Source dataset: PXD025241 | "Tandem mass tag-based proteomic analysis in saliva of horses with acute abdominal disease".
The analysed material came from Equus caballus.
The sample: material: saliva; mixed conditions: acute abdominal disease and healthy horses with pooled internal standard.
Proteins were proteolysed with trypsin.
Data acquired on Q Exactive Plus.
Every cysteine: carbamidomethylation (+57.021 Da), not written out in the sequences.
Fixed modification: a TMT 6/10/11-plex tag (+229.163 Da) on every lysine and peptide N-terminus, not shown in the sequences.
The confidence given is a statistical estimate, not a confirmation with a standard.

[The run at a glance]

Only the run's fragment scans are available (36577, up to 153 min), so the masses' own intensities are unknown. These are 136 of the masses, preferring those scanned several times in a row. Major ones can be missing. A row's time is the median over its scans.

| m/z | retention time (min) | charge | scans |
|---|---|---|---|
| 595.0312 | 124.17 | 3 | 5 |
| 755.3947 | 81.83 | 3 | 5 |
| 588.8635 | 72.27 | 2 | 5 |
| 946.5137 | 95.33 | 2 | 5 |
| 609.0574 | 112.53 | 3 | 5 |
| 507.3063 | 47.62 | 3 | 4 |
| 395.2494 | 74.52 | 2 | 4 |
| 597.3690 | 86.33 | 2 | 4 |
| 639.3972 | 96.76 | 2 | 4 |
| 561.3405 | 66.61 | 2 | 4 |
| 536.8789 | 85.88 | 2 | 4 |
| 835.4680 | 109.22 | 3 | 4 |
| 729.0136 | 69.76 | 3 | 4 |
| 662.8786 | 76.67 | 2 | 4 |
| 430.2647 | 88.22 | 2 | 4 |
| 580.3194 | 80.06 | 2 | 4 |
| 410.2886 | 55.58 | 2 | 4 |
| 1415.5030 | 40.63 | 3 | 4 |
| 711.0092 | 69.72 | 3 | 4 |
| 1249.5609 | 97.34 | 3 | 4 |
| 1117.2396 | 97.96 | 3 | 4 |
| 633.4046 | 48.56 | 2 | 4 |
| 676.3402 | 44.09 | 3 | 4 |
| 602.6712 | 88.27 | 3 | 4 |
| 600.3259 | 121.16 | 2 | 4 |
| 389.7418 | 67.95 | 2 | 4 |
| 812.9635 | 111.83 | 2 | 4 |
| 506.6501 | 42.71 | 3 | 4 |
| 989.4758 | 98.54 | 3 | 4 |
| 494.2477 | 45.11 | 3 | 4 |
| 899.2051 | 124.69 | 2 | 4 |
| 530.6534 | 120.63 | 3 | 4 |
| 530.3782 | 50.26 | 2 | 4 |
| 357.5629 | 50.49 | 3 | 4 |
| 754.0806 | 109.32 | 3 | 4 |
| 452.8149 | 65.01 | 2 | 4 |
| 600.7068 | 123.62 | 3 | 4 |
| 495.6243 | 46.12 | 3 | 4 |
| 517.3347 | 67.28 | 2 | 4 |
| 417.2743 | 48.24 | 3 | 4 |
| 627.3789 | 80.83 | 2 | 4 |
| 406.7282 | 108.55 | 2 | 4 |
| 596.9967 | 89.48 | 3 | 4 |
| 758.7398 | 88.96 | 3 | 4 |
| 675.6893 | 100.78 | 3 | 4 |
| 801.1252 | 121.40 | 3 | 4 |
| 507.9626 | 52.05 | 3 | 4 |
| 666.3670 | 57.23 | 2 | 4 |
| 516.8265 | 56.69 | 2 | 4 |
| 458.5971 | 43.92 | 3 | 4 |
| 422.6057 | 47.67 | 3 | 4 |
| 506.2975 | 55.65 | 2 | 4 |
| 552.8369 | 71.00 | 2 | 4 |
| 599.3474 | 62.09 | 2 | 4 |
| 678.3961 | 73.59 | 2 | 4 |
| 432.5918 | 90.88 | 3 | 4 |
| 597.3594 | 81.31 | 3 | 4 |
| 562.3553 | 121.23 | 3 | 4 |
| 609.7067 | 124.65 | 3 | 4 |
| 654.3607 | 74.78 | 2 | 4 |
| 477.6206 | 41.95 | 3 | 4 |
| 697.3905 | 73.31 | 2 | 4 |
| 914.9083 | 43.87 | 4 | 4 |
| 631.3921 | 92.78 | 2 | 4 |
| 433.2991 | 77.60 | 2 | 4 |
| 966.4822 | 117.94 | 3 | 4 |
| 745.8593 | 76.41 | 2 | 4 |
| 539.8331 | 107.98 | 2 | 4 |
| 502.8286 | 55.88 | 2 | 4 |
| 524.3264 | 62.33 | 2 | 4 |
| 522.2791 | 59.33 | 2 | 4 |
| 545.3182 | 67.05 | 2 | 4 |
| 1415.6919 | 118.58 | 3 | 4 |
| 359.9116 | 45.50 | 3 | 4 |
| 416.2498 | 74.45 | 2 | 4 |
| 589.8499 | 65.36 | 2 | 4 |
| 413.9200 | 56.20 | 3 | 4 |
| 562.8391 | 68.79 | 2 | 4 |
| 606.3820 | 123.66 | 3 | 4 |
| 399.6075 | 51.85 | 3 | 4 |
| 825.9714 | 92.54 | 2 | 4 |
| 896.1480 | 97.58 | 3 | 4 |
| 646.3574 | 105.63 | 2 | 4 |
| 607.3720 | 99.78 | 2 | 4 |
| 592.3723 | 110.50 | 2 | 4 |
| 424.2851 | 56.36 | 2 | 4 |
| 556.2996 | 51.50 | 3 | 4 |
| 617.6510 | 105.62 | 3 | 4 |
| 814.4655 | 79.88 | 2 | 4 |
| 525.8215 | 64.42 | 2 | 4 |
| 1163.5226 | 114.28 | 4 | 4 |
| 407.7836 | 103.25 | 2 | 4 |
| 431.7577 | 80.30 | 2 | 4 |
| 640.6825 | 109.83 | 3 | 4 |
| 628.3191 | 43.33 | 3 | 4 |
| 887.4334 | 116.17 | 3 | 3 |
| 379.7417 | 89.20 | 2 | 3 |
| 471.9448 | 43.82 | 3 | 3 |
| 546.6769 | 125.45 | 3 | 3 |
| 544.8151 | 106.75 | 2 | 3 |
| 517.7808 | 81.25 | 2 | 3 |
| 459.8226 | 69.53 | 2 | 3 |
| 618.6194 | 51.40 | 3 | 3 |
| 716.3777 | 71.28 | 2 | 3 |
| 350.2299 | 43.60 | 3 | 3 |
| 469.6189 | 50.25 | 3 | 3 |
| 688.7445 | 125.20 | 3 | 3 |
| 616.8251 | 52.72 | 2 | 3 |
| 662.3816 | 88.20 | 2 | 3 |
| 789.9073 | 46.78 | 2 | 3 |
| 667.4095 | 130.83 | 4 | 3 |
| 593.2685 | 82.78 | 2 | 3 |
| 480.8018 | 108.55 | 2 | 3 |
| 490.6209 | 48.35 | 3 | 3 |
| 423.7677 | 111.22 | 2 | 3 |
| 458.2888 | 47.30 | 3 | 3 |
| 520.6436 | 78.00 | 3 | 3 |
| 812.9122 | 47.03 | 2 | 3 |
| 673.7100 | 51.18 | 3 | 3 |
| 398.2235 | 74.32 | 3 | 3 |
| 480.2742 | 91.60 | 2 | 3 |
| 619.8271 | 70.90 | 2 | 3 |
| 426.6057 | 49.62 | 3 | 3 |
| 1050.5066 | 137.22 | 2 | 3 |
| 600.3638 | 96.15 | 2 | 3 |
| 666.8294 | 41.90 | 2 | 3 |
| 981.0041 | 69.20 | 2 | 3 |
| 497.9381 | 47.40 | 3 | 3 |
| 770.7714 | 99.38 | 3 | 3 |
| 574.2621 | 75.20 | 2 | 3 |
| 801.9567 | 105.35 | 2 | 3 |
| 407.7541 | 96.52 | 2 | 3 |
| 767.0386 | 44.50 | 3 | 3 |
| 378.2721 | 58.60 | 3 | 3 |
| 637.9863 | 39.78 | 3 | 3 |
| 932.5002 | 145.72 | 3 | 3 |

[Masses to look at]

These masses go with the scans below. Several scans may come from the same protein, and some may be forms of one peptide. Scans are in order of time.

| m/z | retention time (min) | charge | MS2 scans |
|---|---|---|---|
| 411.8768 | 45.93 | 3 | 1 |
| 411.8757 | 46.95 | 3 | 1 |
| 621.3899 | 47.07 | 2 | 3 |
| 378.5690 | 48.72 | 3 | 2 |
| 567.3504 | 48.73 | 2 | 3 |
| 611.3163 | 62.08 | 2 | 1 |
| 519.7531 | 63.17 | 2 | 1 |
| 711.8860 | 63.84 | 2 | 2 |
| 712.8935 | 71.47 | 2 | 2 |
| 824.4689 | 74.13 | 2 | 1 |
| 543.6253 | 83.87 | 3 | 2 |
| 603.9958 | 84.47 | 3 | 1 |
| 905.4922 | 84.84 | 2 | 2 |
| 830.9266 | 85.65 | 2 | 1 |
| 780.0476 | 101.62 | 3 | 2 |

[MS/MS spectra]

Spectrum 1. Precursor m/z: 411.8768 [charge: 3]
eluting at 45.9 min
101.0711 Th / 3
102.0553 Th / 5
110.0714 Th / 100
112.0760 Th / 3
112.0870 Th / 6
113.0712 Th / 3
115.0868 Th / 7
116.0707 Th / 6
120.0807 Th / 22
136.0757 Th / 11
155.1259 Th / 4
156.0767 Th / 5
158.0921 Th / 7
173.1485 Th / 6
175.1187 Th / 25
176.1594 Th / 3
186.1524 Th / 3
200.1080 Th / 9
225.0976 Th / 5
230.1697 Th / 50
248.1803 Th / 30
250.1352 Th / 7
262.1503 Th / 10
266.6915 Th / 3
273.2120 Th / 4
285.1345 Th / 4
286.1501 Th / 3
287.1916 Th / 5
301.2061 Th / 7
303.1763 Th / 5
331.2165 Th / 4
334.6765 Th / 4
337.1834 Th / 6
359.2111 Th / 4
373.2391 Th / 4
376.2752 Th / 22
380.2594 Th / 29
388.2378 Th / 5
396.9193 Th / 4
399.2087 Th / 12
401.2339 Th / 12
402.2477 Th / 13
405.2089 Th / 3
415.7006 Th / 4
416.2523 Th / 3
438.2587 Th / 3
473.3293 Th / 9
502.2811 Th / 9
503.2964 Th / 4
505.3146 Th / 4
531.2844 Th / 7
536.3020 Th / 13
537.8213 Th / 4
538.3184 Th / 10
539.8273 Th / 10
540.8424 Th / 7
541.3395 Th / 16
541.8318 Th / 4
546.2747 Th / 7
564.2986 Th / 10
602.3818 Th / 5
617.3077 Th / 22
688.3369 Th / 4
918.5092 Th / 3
Shortlist:
#1 ASNDAFHSR [99%]
Protein: Cystatin C (CST3, A0A3Q2I5T2)
Assigned peaks: 110.0714 -> imm H; 112.0870 -> imm R-NH3; 120.0807 -> imm F; 158.0921 -> y1-NH3; 175.1187 -> y1; 200.1080 -> y3++; 230.1697 -> whole tag; 262.1503 -> y2; 273.2120 -> a1; 301.2061 -> b1; 388.2378 -> b2; 399.2087 -> y3; 502.2811 -> b3; 546.2747 -> y4; 617.3077 -> b4

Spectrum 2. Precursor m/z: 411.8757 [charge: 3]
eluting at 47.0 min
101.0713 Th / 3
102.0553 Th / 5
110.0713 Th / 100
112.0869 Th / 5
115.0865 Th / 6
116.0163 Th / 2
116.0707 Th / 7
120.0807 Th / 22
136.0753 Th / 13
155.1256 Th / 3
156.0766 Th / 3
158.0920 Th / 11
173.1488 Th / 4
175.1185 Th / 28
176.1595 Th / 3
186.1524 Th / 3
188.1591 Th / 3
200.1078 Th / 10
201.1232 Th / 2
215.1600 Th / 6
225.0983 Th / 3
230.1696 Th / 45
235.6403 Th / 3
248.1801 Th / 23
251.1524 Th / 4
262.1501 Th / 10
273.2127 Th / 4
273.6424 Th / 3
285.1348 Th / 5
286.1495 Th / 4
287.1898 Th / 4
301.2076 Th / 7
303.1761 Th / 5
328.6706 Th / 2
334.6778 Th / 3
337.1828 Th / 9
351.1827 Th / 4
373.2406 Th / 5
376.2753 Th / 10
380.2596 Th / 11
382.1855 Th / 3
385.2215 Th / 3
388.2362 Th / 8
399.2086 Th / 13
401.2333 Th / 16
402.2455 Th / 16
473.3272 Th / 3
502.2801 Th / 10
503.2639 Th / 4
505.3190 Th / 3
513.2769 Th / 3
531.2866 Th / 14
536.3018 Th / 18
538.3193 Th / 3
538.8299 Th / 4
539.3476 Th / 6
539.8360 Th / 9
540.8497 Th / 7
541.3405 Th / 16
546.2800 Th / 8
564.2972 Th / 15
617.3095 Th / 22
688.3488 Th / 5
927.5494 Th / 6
The same precursor as scan 1. Shared peaks include scan 1's b2, b3, b4, y1, y2, y3, y3++ and y4.
Shortlist:
#1 ASNDAFHSR [99%]
Protein: Cystatin C (CST3, A0A3Q2I5T2)
Assigned peaks: 110.0713 -> imm H; 112.0869 -> imm R-NH3; 120.0807 -> imm F; 158.0920 -> y1-NH3; 175.1185 -> y1; 200.1078 -> y3++; 225.0983 -> HS internal; 230.1696 -> whole tag; 262.1501 -> y2; 273.2127 -> a1; 273.6424 -> y4++; 285.1348 -> FH internal; 301.2076 -> b1; 382.1855 -> y3-NH3; 388.2362 -> b2; 399.2086 -> y3; 502.2801 -> b3; 546.2800 -> y4; 617.3095 -> b4; 688.3488 -> b5

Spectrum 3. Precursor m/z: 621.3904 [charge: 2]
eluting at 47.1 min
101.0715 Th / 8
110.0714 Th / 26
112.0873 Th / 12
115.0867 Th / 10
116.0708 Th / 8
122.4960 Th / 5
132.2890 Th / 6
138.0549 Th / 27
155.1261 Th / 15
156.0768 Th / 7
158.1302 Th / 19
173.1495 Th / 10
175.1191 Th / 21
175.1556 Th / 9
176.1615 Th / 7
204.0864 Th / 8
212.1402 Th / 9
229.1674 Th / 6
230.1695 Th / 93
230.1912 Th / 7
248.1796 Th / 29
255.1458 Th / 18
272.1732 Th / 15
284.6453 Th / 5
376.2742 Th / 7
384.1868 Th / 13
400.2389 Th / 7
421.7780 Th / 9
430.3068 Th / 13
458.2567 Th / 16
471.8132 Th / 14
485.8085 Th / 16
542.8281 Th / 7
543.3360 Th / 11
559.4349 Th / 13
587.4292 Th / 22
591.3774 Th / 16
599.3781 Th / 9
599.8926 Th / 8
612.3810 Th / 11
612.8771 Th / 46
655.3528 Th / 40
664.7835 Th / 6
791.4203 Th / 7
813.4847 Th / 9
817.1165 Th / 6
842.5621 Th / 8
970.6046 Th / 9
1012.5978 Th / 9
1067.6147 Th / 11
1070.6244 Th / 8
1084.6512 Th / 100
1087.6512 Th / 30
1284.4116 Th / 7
Shortlist:
#1 KPTGQPR [90%]
Protein: Immunoglobulin heavy constant mu (IGHM, A0A5F5PLA4)
Assigned peaks: 101.0715 -> imm Q; 112.0873 -> imm R-NH3; 175.1191 -> y1; 230.1695 -> whole tag; 255.1458 -> y2-NH3; 272.1732 -> y2; 384.1868 -> PTGQ internal; 421.7780 -> b4++; 485.8085 -> b5++; 559.4349 -> a1; 587.4292 -> b1; 612.3810 -> precursor-H2O++; 612.8771 -> precursor-NH3++; 655.3528 -> y6; 970.6046 -> b5

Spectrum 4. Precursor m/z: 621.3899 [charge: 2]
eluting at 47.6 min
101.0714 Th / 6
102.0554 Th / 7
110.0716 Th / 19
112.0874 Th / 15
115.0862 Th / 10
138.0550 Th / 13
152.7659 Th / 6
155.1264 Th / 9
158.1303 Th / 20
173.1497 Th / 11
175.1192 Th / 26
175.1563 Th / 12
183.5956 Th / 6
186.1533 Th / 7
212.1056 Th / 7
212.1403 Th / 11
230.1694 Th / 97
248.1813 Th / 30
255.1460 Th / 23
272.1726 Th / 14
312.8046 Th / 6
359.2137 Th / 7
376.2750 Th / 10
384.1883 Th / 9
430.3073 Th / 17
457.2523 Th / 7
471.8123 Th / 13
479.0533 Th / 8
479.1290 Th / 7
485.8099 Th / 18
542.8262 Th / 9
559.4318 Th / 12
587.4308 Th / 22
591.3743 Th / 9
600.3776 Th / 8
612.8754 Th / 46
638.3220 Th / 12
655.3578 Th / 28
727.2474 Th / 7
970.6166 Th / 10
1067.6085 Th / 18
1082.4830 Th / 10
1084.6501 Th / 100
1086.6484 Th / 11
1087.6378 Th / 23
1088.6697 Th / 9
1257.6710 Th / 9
The same precursor as scan 3. The peaks in common include scan 3's b1, b5, b5++, y1, y2 and y6.
Shortlist:
#1 KPTGQPR [90%]
Protein: Immunoglobulin heavy constant mu (IGHM, A0A5F5PLA4)
Assigned peaks: 101.0714 -> imm Q; 112.0874 -> imm R-NH3; 175.1192 -> y1; 230.1694 -> whole tag; 255.1460 -> y2-NH3; 272.1726 -> y2; 384.1883 -> PTGQ internal; 457.2523 -> y4; 485.8099 -> b5++; 559.4318 -> a1; 587.4308 -> b1; 612.8754 -> precursor-NH3++; 638.3220 -> y6-NH3; 655.3578 -> y6; 970.6166 -> b5

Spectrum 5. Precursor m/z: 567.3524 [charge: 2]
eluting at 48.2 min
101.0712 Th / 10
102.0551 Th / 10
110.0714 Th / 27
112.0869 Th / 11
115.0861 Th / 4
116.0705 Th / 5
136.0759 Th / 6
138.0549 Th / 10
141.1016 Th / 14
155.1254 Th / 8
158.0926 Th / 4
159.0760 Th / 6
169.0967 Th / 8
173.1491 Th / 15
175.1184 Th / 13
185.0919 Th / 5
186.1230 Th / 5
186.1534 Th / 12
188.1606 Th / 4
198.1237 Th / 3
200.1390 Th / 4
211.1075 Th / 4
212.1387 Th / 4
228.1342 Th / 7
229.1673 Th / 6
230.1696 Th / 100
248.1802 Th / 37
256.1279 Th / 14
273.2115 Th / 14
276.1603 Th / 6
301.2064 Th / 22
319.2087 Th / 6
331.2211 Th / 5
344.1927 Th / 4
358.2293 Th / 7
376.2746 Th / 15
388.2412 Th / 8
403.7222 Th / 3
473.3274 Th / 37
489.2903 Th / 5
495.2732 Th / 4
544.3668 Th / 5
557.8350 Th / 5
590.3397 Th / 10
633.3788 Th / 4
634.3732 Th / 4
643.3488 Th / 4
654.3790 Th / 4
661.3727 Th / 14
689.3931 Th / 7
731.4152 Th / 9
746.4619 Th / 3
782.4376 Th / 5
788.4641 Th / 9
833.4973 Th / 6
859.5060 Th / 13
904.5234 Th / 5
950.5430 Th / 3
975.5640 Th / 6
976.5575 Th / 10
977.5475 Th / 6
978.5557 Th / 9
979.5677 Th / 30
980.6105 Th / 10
Shortlist:
#1 ASTTAPK [99%]
Protein: Immunoglobulin heavy constant mu (IGHM, A0A5F5PLA4)
Assigned peaks: 230.1696 -> whole tag; 273.2115 -> a1; 301.2064 -> b1; 376.2746 -> y1; 388.2412 -> b2; 473.3274 -> y2; 489.2903 -> b3; 544.3668 -> y3; 590.3397 -> b4; 633.3788 -> a5; 643.3488 -> b5-H2O; 661.3727 -> b5; 746.4619 -> y5; 833.4973 -> y6

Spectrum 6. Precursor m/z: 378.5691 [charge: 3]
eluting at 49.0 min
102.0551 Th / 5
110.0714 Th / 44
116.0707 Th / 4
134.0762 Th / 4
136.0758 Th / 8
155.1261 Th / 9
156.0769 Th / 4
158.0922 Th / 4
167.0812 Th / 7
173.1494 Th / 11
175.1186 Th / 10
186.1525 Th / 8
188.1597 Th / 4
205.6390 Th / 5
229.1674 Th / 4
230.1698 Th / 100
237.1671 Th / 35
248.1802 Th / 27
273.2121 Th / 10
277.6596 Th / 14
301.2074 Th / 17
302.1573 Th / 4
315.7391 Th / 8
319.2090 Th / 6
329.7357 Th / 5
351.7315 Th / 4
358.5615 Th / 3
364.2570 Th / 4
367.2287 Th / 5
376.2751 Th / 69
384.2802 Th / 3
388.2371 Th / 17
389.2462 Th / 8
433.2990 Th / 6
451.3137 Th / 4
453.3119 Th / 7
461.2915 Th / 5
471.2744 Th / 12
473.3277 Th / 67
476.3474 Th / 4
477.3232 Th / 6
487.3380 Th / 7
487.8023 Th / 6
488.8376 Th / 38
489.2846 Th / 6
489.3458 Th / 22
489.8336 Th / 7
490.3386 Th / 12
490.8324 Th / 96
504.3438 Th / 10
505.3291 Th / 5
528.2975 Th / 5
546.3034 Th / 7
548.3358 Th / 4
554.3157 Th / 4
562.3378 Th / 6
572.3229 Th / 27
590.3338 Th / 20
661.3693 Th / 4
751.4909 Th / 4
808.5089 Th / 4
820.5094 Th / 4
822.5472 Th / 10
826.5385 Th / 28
The same neutral mass as scan 5, at another charge. Recurring here: that scan's b1, b2, b3, b4, b5, y1 and y2.
Shortlist:
#1 ASTTAPK [99%]
Protein: Immunoglobulin heavy constant mu (IGHM, A0A5F5PLA4)
Assigned peaks: 230.1698 -> whole tag; 237.1671 -> y2++; 273.2121 -> a1; 301.2074 -> b1; 376.2751 -> y1; 388.2371 -> b2; 461.2915 -> a3; 471.2744 -> b3-H2O; 473.3277 -> y2; 489.2846 -> b3; 562.3378 -> a4; 572.3229 -> b4-H2O; 590.3338 -> b4; 661.3693 -> b5

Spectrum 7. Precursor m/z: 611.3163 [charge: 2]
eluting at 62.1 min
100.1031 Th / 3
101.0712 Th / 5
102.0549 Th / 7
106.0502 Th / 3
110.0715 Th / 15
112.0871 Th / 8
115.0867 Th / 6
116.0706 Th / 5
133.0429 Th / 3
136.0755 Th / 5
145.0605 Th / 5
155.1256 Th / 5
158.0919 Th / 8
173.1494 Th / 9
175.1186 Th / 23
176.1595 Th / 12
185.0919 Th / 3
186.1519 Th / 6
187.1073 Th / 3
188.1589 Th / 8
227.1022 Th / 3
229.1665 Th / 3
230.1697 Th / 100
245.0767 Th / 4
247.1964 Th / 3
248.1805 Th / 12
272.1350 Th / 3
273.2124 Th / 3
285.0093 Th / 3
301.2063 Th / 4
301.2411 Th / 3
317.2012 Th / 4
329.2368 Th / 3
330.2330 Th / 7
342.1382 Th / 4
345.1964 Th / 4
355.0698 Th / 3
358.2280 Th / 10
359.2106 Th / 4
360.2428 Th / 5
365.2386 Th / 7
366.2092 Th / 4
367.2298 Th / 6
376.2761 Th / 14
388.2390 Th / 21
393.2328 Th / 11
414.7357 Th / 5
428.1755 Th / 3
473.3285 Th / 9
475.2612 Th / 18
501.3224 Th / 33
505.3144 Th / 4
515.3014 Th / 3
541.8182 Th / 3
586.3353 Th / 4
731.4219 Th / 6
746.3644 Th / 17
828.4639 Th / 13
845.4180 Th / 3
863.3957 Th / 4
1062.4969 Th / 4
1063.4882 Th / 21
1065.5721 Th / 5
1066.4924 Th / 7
Shortlist: none found

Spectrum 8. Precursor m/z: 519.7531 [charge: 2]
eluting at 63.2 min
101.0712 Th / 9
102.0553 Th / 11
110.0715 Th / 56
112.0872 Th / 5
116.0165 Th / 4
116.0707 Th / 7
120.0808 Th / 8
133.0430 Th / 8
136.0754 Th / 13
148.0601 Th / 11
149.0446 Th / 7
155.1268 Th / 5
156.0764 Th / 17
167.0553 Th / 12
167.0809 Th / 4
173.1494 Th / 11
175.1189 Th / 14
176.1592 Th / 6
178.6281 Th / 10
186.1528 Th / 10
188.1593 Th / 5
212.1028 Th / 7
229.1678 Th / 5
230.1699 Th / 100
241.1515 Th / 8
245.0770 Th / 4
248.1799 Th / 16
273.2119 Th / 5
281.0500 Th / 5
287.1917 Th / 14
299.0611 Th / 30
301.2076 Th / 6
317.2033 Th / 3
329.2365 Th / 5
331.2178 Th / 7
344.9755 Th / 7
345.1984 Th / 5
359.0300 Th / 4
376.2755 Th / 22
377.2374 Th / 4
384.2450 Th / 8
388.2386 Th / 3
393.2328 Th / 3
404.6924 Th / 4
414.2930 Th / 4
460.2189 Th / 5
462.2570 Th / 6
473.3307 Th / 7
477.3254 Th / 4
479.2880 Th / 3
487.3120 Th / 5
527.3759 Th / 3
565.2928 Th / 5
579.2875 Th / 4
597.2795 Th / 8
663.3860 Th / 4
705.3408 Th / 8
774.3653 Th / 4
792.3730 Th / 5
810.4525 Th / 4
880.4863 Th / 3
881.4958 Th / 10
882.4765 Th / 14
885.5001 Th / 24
Shortlist:
#1 TMQDSVE [70%]
Assigned peaks: 101.0712 -> imm Q; 102.0553 -> imm E; 148.0601 -> y1; 230.1699 -> whole tag; 331.2178 -> b1; 462.2570 -> b2; 705.3408 -> b4; 774.3653 -> b5-H2O; 792.3730 -> b5

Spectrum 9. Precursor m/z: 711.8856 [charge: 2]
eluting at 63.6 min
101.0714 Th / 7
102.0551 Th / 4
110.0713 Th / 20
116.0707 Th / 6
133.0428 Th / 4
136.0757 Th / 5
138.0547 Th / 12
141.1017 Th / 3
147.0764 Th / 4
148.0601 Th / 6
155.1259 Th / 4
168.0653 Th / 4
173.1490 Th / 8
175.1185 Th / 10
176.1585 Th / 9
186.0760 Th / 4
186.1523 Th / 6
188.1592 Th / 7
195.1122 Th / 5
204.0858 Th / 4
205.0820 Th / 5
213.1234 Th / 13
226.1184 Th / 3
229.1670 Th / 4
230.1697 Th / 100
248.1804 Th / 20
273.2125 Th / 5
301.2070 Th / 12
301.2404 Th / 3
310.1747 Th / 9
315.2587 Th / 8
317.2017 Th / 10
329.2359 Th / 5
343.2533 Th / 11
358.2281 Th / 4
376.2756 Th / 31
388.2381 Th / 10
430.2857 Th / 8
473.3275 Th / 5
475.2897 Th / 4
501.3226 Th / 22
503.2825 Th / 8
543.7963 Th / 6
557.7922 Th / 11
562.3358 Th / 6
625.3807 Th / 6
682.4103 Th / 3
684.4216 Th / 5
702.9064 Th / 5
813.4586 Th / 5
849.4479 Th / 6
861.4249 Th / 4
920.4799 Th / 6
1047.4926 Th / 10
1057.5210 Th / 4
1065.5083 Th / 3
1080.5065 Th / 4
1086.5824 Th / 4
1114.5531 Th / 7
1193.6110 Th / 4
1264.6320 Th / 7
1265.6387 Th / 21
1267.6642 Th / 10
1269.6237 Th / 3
Shortlist:
#1 LCAGTEADK [98%]
Protein: Lactotransferrin (LTF, O77811)
Assigned peaks: 102.0551 -> imm E; 133.0428 -> imm C(cam); 230.1697 -> whole tag; 315.2587 -> a1; 343.2533 -> b1; 376.2756 -> y1; 475.2897 -> a2; 503.2825 -> b2; 562.3358 -> y3; 849.4479 -> y6; 861.4249 -> b6; 920.4799 -> y7; 1047.4926 -> b8; 1080.5065 -> y8

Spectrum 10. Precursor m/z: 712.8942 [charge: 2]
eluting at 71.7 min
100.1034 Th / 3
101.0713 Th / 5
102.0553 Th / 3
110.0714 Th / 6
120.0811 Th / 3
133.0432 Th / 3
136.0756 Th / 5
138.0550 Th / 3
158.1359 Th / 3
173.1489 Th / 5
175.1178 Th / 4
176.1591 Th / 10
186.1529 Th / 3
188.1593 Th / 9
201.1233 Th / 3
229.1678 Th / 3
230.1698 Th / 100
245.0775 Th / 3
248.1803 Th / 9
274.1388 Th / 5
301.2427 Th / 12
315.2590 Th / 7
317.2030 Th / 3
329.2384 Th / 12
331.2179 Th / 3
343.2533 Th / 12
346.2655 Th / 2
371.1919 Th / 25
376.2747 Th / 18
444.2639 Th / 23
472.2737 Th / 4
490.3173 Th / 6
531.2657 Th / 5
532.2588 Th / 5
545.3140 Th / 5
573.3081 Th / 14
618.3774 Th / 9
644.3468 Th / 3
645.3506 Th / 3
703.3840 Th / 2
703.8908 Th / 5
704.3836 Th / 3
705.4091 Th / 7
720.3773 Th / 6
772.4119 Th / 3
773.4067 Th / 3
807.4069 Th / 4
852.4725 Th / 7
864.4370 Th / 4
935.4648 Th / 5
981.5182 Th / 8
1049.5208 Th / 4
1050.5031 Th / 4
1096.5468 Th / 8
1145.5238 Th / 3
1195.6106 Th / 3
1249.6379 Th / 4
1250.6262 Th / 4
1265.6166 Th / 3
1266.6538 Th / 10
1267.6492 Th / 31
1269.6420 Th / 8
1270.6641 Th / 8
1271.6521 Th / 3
Shortlist:
#1 VDEFSGANK [99%]
Protein: Thioredoxin (TXN, O97508)
Assigned peaks: 102.0553 -> imm E; 120.0811 -> imm F; 230.1698 -> whole tag; 301.2427 -> a1; 329.2384 -> b1; 376.2747 -> y1; 444.2639 -> b2; 490.3173 -> y2; 545.3140 -> a3; 573.3081 -> b3; 618.3774 -> y4; 703.8908 -> precursor-H2O++; 704.3836 -> precursor-NH3++; 705.4091 -> y5; 720.3773 -> b4; 807.4069 -> b5; 852.4725 -> y6; 864.4370 -> b6; 935.4648 -> b7; 981.5182 -> y7; 1049.5208 -> b8; 1096.5468 -> y8

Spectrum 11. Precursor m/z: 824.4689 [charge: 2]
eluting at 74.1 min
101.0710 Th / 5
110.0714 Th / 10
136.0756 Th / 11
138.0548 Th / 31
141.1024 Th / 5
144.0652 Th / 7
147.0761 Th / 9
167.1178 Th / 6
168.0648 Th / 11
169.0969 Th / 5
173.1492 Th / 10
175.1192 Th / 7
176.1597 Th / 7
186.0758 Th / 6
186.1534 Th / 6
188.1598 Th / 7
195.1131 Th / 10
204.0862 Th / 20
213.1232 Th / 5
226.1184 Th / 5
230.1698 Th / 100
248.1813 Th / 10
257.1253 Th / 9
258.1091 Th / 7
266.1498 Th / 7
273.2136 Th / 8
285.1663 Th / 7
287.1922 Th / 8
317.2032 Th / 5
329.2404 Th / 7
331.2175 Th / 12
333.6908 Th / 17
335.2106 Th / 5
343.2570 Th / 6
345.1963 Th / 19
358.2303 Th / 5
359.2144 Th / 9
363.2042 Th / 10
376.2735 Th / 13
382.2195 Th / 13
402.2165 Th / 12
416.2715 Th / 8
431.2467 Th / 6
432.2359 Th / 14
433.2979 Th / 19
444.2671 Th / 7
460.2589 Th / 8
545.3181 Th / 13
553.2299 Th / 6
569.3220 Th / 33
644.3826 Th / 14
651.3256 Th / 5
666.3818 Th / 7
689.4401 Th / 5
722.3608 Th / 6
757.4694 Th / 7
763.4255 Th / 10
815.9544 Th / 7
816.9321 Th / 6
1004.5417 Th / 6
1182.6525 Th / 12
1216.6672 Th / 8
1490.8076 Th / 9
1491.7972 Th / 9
Shortlist:
#1 DVTVLQNTDGK [99%]
Protein: Lactotransferrin (LTF, O77811)
Assigned peaks: 101.0710 -> imm Q; 230.1698 -> whole tag; 317.2032 -> a1; 345.1963 -> b1; 376.2735 -> y1; 416.2715 -> a2; 433.2979 -> y2; 444.2671 -> b2; 545.3181 -> b3; 644.3826 -> b4; 757.4694 -> b5; 763.4255 -> y5; 815.9544 -> precursor-NH3++; 1004.5417 -> y7

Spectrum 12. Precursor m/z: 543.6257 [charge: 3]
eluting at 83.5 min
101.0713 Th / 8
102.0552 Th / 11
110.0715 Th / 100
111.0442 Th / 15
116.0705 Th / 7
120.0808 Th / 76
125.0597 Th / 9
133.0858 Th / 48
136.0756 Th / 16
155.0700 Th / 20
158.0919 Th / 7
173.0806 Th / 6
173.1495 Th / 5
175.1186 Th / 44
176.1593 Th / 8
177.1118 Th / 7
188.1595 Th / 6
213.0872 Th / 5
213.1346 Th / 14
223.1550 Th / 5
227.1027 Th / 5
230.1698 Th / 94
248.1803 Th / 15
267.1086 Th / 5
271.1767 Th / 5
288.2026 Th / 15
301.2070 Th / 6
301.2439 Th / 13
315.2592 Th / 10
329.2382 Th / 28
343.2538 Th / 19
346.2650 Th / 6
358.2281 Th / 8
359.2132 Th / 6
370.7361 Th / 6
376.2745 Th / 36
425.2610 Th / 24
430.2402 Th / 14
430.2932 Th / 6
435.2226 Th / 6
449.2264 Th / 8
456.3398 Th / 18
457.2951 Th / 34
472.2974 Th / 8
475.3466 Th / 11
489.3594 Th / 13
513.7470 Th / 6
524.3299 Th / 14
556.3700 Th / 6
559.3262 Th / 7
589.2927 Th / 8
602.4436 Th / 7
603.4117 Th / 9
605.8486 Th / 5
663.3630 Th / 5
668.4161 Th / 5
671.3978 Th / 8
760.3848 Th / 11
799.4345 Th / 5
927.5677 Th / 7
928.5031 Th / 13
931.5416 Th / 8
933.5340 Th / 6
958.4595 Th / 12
Shortlist:
#1 VQVGDDDFVHIR [99%]
Protein: Cystatin domain-containing protein (A0A9L0TL07)
Assigned peaks: 101.0713 -> imm Q; 110.0715 -> imm H; 120.0808 -> imm F; 158.0919 -> y1-NH3; 175.1186 -> y1; 213.1346 -> y3++; 230.1698 -> whole tag; 271.1767 -> y2-NH3; 288.2026 -> y2; 301.2439 -> a1; 329.2382 -> b1; 425.2610 -> y3; 457.2951 -> b2; 524.3299 -> y4; 556.3700 -> b3; 671.3978 -> y5; 958.4595 -> b7

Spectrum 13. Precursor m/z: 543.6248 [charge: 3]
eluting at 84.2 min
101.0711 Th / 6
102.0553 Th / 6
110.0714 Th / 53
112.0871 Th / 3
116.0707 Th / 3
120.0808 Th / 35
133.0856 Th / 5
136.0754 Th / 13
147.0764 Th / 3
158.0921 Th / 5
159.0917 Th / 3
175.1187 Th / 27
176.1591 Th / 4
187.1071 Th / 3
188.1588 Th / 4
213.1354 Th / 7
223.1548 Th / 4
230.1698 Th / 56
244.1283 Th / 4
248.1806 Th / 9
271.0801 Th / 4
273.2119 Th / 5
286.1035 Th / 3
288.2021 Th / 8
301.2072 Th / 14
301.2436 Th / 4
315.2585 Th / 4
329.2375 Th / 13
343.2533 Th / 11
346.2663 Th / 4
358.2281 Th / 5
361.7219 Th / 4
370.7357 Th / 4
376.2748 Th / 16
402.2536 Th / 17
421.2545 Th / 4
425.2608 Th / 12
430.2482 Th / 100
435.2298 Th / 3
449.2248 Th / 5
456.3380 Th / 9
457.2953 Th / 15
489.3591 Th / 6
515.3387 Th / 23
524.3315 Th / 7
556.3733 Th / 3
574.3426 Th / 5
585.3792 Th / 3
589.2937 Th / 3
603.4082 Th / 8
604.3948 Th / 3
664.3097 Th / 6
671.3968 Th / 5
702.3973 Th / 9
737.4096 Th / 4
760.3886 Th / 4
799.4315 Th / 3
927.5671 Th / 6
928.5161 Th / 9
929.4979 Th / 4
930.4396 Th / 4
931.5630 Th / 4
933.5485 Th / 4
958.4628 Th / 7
The same precursor as scan 12. The peaks in common include scan 12's b2, b7, y1, y2, y3, y3++, y4 and y5.
Shortlist:
#1 VQVGDDDFVHIR [99%]
Protein: Cystatin domain-containing protein (A0A9L0TL07)
Assigned peaks: 101.0711 -> imm Q; 110.0714 -> imm H; 112.0871 -> imm R-NH3; 120.0808 -> imm F; 158.0921 -> y1-NH3; 175.1187 -> y1; 213.1354 -> y3++; 230.1698 -> whole tag; 288.2021 -> y2; 301.2436 -> a1; 329.2375 -> b1; 425.2608 -> y3; 457.2953 -> b2; 524.3315 -> y4; 671.3968 -> y5; 958.4628 -> b7

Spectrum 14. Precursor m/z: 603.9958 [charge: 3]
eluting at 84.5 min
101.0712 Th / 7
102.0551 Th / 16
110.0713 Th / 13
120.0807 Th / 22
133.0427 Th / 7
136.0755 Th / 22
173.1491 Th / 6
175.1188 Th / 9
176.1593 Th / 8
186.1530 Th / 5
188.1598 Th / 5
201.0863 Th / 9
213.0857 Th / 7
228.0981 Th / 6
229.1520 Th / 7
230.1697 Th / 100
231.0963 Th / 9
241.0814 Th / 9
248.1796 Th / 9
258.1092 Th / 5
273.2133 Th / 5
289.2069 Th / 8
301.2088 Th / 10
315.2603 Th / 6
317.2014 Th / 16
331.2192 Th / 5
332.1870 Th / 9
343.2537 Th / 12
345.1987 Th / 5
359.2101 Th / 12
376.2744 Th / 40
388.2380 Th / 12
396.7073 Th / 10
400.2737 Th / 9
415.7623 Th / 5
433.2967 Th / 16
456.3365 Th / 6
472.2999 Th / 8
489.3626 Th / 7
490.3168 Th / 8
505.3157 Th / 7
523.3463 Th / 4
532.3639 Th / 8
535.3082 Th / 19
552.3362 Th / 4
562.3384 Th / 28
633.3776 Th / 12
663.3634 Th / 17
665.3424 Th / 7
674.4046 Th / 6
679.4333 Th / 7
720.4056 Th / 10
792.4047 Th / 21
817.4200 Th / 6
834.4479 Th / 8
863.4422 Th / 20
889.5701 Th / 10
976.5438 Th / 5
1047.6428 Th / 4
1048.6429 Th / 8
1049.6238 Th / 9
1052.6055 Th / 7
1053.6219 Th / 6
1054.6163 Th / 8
Shortlist:
#1 SAFQEALNSAGEK [99%]
Protein: Thioredoxin (TXN, O97508)
Assigned peaks: 101.0712 -> imm Q; 102.0551 -> imm E; 120.0807 -> imm F; 230.1697 -> whole tag; 258.1092 -> AGE internal; 289.2069 -> a1; 317.2014 -> b1; 376.2744 -> y1; 388.2380 -> b2; 505.3157 -> y2; 535.3082 -> b3; 562.3384 -> y3; 633.3776 -> y4; 663.3634 -> b4; 720.4056 -> y5; 792.4047 -> b5; 817.4200 -> y6-NH3; 834.4479 -> y6; 863.4422 -> b6

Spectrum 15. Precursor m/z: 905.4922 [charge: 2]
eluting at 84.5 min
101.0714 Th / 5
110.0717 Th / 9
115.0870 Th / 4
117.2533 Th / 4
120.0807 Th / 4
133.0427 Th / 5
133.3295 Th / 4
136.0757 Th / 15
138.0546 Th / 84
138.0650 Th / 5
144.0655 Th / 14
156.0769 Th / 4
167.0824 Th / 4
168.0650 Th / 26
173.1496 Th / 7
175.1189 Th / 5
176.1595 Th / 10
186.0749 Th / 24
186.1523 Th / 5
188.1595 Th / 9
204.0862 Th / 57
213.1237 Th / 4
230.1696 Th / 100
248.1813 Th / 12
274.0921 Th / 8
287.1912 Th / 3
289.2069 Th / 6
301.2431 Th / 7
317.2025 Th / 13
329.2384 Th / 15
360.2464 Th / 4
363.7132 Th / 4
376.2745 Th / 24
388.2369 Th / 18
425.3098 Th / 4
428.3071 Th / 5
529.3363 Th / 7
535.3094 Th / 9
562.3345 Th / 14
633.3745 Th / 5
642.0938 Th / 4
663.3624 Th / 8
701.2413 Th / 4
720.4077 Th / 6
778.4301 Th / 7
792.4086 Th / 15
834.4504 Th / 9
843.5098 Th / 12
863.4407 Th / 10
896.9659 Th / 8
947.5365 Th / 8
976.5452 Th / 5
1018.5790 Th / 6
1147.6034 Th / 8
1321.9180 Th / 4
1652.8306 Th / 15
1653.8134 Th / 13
Same neutral mass as scan 14, at another charge and at about the same time. The peaks in common include that scan's b4, b5, b6, y1, y3, y4, y5 and y6.
Shortlist:
#1 SAFQEALNSAGEK [99%]
Protein: Thioredoxin (TXN, O97508)
Assigned peaks: 101.0714 -> imm Q; 120.0807 -> imm F; 230.1696 -> whole tag; 289.2069 -> a1; 317.2025 -> b1; 360.2464 -> a2; 376.2745 -> y1; 388.2369 -> b2; 535.3094 -> b3; 562.3345 -> y3; 633.3745 -> y4; 663.3624 -> b4; 720.4077 -> y5; 792.4086 -> b5; 834.4504 -> y6; 863.4407 -> b6; 896.9659 -> precursor-NH3++; 947.5365 -> y7; 976.5452 -> b7; 1018.5790 -> y8; 1147.6034 -> y9

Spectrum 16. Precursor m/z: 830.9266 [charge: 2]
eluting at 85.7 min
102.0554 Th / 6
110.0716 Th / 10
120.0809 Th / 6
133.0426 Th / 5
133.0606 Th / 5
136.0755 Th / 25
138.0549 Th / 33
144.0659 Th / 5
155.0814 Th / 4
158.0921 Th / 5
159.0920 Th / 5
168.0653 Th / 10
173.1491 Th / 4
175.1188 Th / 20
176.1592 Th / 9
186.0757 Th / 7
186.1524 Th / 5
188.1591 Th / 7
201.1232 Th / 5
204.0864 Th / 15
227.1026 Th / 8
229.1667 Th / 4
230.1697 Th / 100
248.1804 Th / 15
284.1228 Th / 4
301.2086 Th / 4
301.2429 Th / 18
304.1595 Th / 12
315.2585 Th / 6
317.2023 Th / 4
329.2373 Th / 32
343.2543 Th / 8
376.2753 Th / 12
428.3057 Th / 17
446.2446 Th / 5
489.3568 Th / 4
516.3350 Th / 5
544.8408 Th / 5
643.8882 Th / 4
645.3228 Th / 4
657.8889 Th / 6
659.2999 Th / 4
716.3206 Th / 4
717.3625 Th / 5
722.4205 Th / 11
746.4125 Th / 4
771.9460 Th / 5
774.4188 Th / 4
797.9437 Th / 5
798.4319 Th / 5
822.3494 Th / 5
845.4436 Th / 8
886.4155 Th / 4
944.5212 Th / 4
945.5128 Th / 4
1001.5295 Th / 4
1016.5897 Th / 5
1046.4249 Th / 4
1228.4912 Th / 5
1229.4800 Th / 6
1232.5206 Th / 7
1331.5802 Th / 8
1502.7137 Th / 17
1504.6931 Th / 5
Shortlist:
#1 VVWCAVGPEEER isolated at M+1 [99%]
Protein: Lactotransferrin (LTF, O77811)
Assigned peaks: 102.0554 -> imm E; 133.0426 -> imm C(cam); 158.0921 -> y1-NH3; 159.0920 -> imm W; 175.1188 -> y1; 230.1697 -> whole tag; 284.1228 -> GPE internal; 301.2429 -> a1; 304.1595 -> y2; 329.2373 -> b1; 428.3057 -> b2; 659.2999 -> y5; 716.3206 -> y6; 774.4188 -> b4; 845.4436 -> b5; 886.4155 -> y8; 944.5212 -> b6; 1001.5295 -> b7; 1232.5206 -> y10; 1331.5802 -> y11

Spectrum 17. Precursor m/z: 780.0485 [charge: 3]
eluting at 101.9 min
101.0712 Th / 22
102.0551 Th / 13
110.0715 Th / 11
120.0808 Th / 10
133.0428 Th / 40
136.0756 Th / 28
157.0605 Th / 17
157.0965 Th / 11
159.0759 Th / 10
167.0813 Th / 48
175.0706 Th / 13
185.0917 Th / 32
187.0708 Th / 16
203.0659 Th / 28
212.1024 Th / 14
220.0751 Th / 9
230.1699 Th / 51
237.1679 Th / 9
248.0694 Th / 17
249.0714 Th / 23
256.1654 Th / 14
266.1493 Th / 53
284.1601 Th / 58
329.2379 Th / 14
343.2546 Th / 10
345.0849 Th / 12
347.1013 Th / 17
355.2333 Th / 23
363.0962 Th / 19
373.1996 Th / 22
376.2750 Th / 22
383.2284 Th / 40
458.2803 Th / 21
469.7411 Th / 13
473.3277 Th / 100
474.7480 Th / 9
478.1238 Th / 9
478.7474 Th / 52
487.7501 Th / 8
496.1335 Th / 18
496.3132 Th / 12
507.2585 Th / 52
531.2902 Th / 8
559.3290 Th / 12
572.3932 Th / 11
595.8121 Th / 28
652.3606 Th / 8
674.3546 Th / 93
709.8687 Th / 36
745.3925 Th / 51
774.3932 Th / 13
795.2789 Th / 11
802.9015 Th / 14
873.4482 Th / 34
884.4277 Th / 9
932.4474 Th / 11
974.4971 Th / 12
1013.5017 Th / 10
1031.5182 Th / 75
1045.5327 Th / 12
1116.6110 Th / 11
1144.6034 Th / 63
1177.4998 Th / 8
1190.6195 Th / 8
Shortlist: unidentified

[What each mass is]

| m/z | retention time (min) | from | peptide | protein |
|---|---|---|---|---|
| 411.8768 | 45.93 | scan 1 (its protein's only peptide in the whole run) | ASNDAFHSR | CST3 (rests on one peptide) |
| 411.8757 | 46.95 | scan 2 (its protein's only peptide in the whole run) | ASNDAFHSR | CST3 (rests on one peptide) |
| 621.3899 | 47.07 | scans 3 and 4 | KPTGQPR | IGHM |
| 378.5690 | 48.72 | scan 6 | ASTTAPK | IGHM |
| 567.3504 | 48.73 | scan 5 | ASTTAPK | IGHM |
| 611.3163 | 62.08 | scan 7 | unknown | - |
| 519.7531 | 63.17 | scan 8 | TMQDSVE (uncertain) | - |
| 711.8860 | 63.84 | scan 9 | LCAGTEADK | LTF |
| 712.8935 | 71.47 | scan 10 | VDEFSGANK | TXN |
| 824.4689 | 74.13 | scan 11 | DVTVLQNTDGK | LTF |
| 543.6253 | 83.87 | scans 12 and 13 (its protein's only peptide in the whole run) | VQVGDDDFVHIR | Cystatin domain-containing protein (A0A9L0TL07) (rests on one peptide) |
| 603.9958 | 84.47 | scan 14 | SAFQEALNSAGEK | TXN |
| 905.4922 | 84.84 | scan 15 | SAFQEALNSAGEK | TXN |
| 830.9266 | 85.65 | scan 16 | VVWCAVGPEEER isolated at M+1 | LTF |
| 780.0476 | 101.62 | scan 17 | unknown | - |

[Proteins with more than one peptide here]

- Scans 3, 4, 5 and 6: 2 peptides of Immunoglobulin heavy constant mu (IGHM, A0A5F5PLA4). These scans cover residues 131-137 and 345-351 of its 525 residues.
- Scans 9, 11 and 16: 3 peptides of Lactotransferrin (LTF, O77811). These scans cover residues 178-186, 351-362 and 551-561 of its 695 residues.
- Scans 10, 14 and 15: 2 peptides of Thioredoxin (TXN, O97508). These scans cover residues 9-21 and 86-94 of its 105 residues.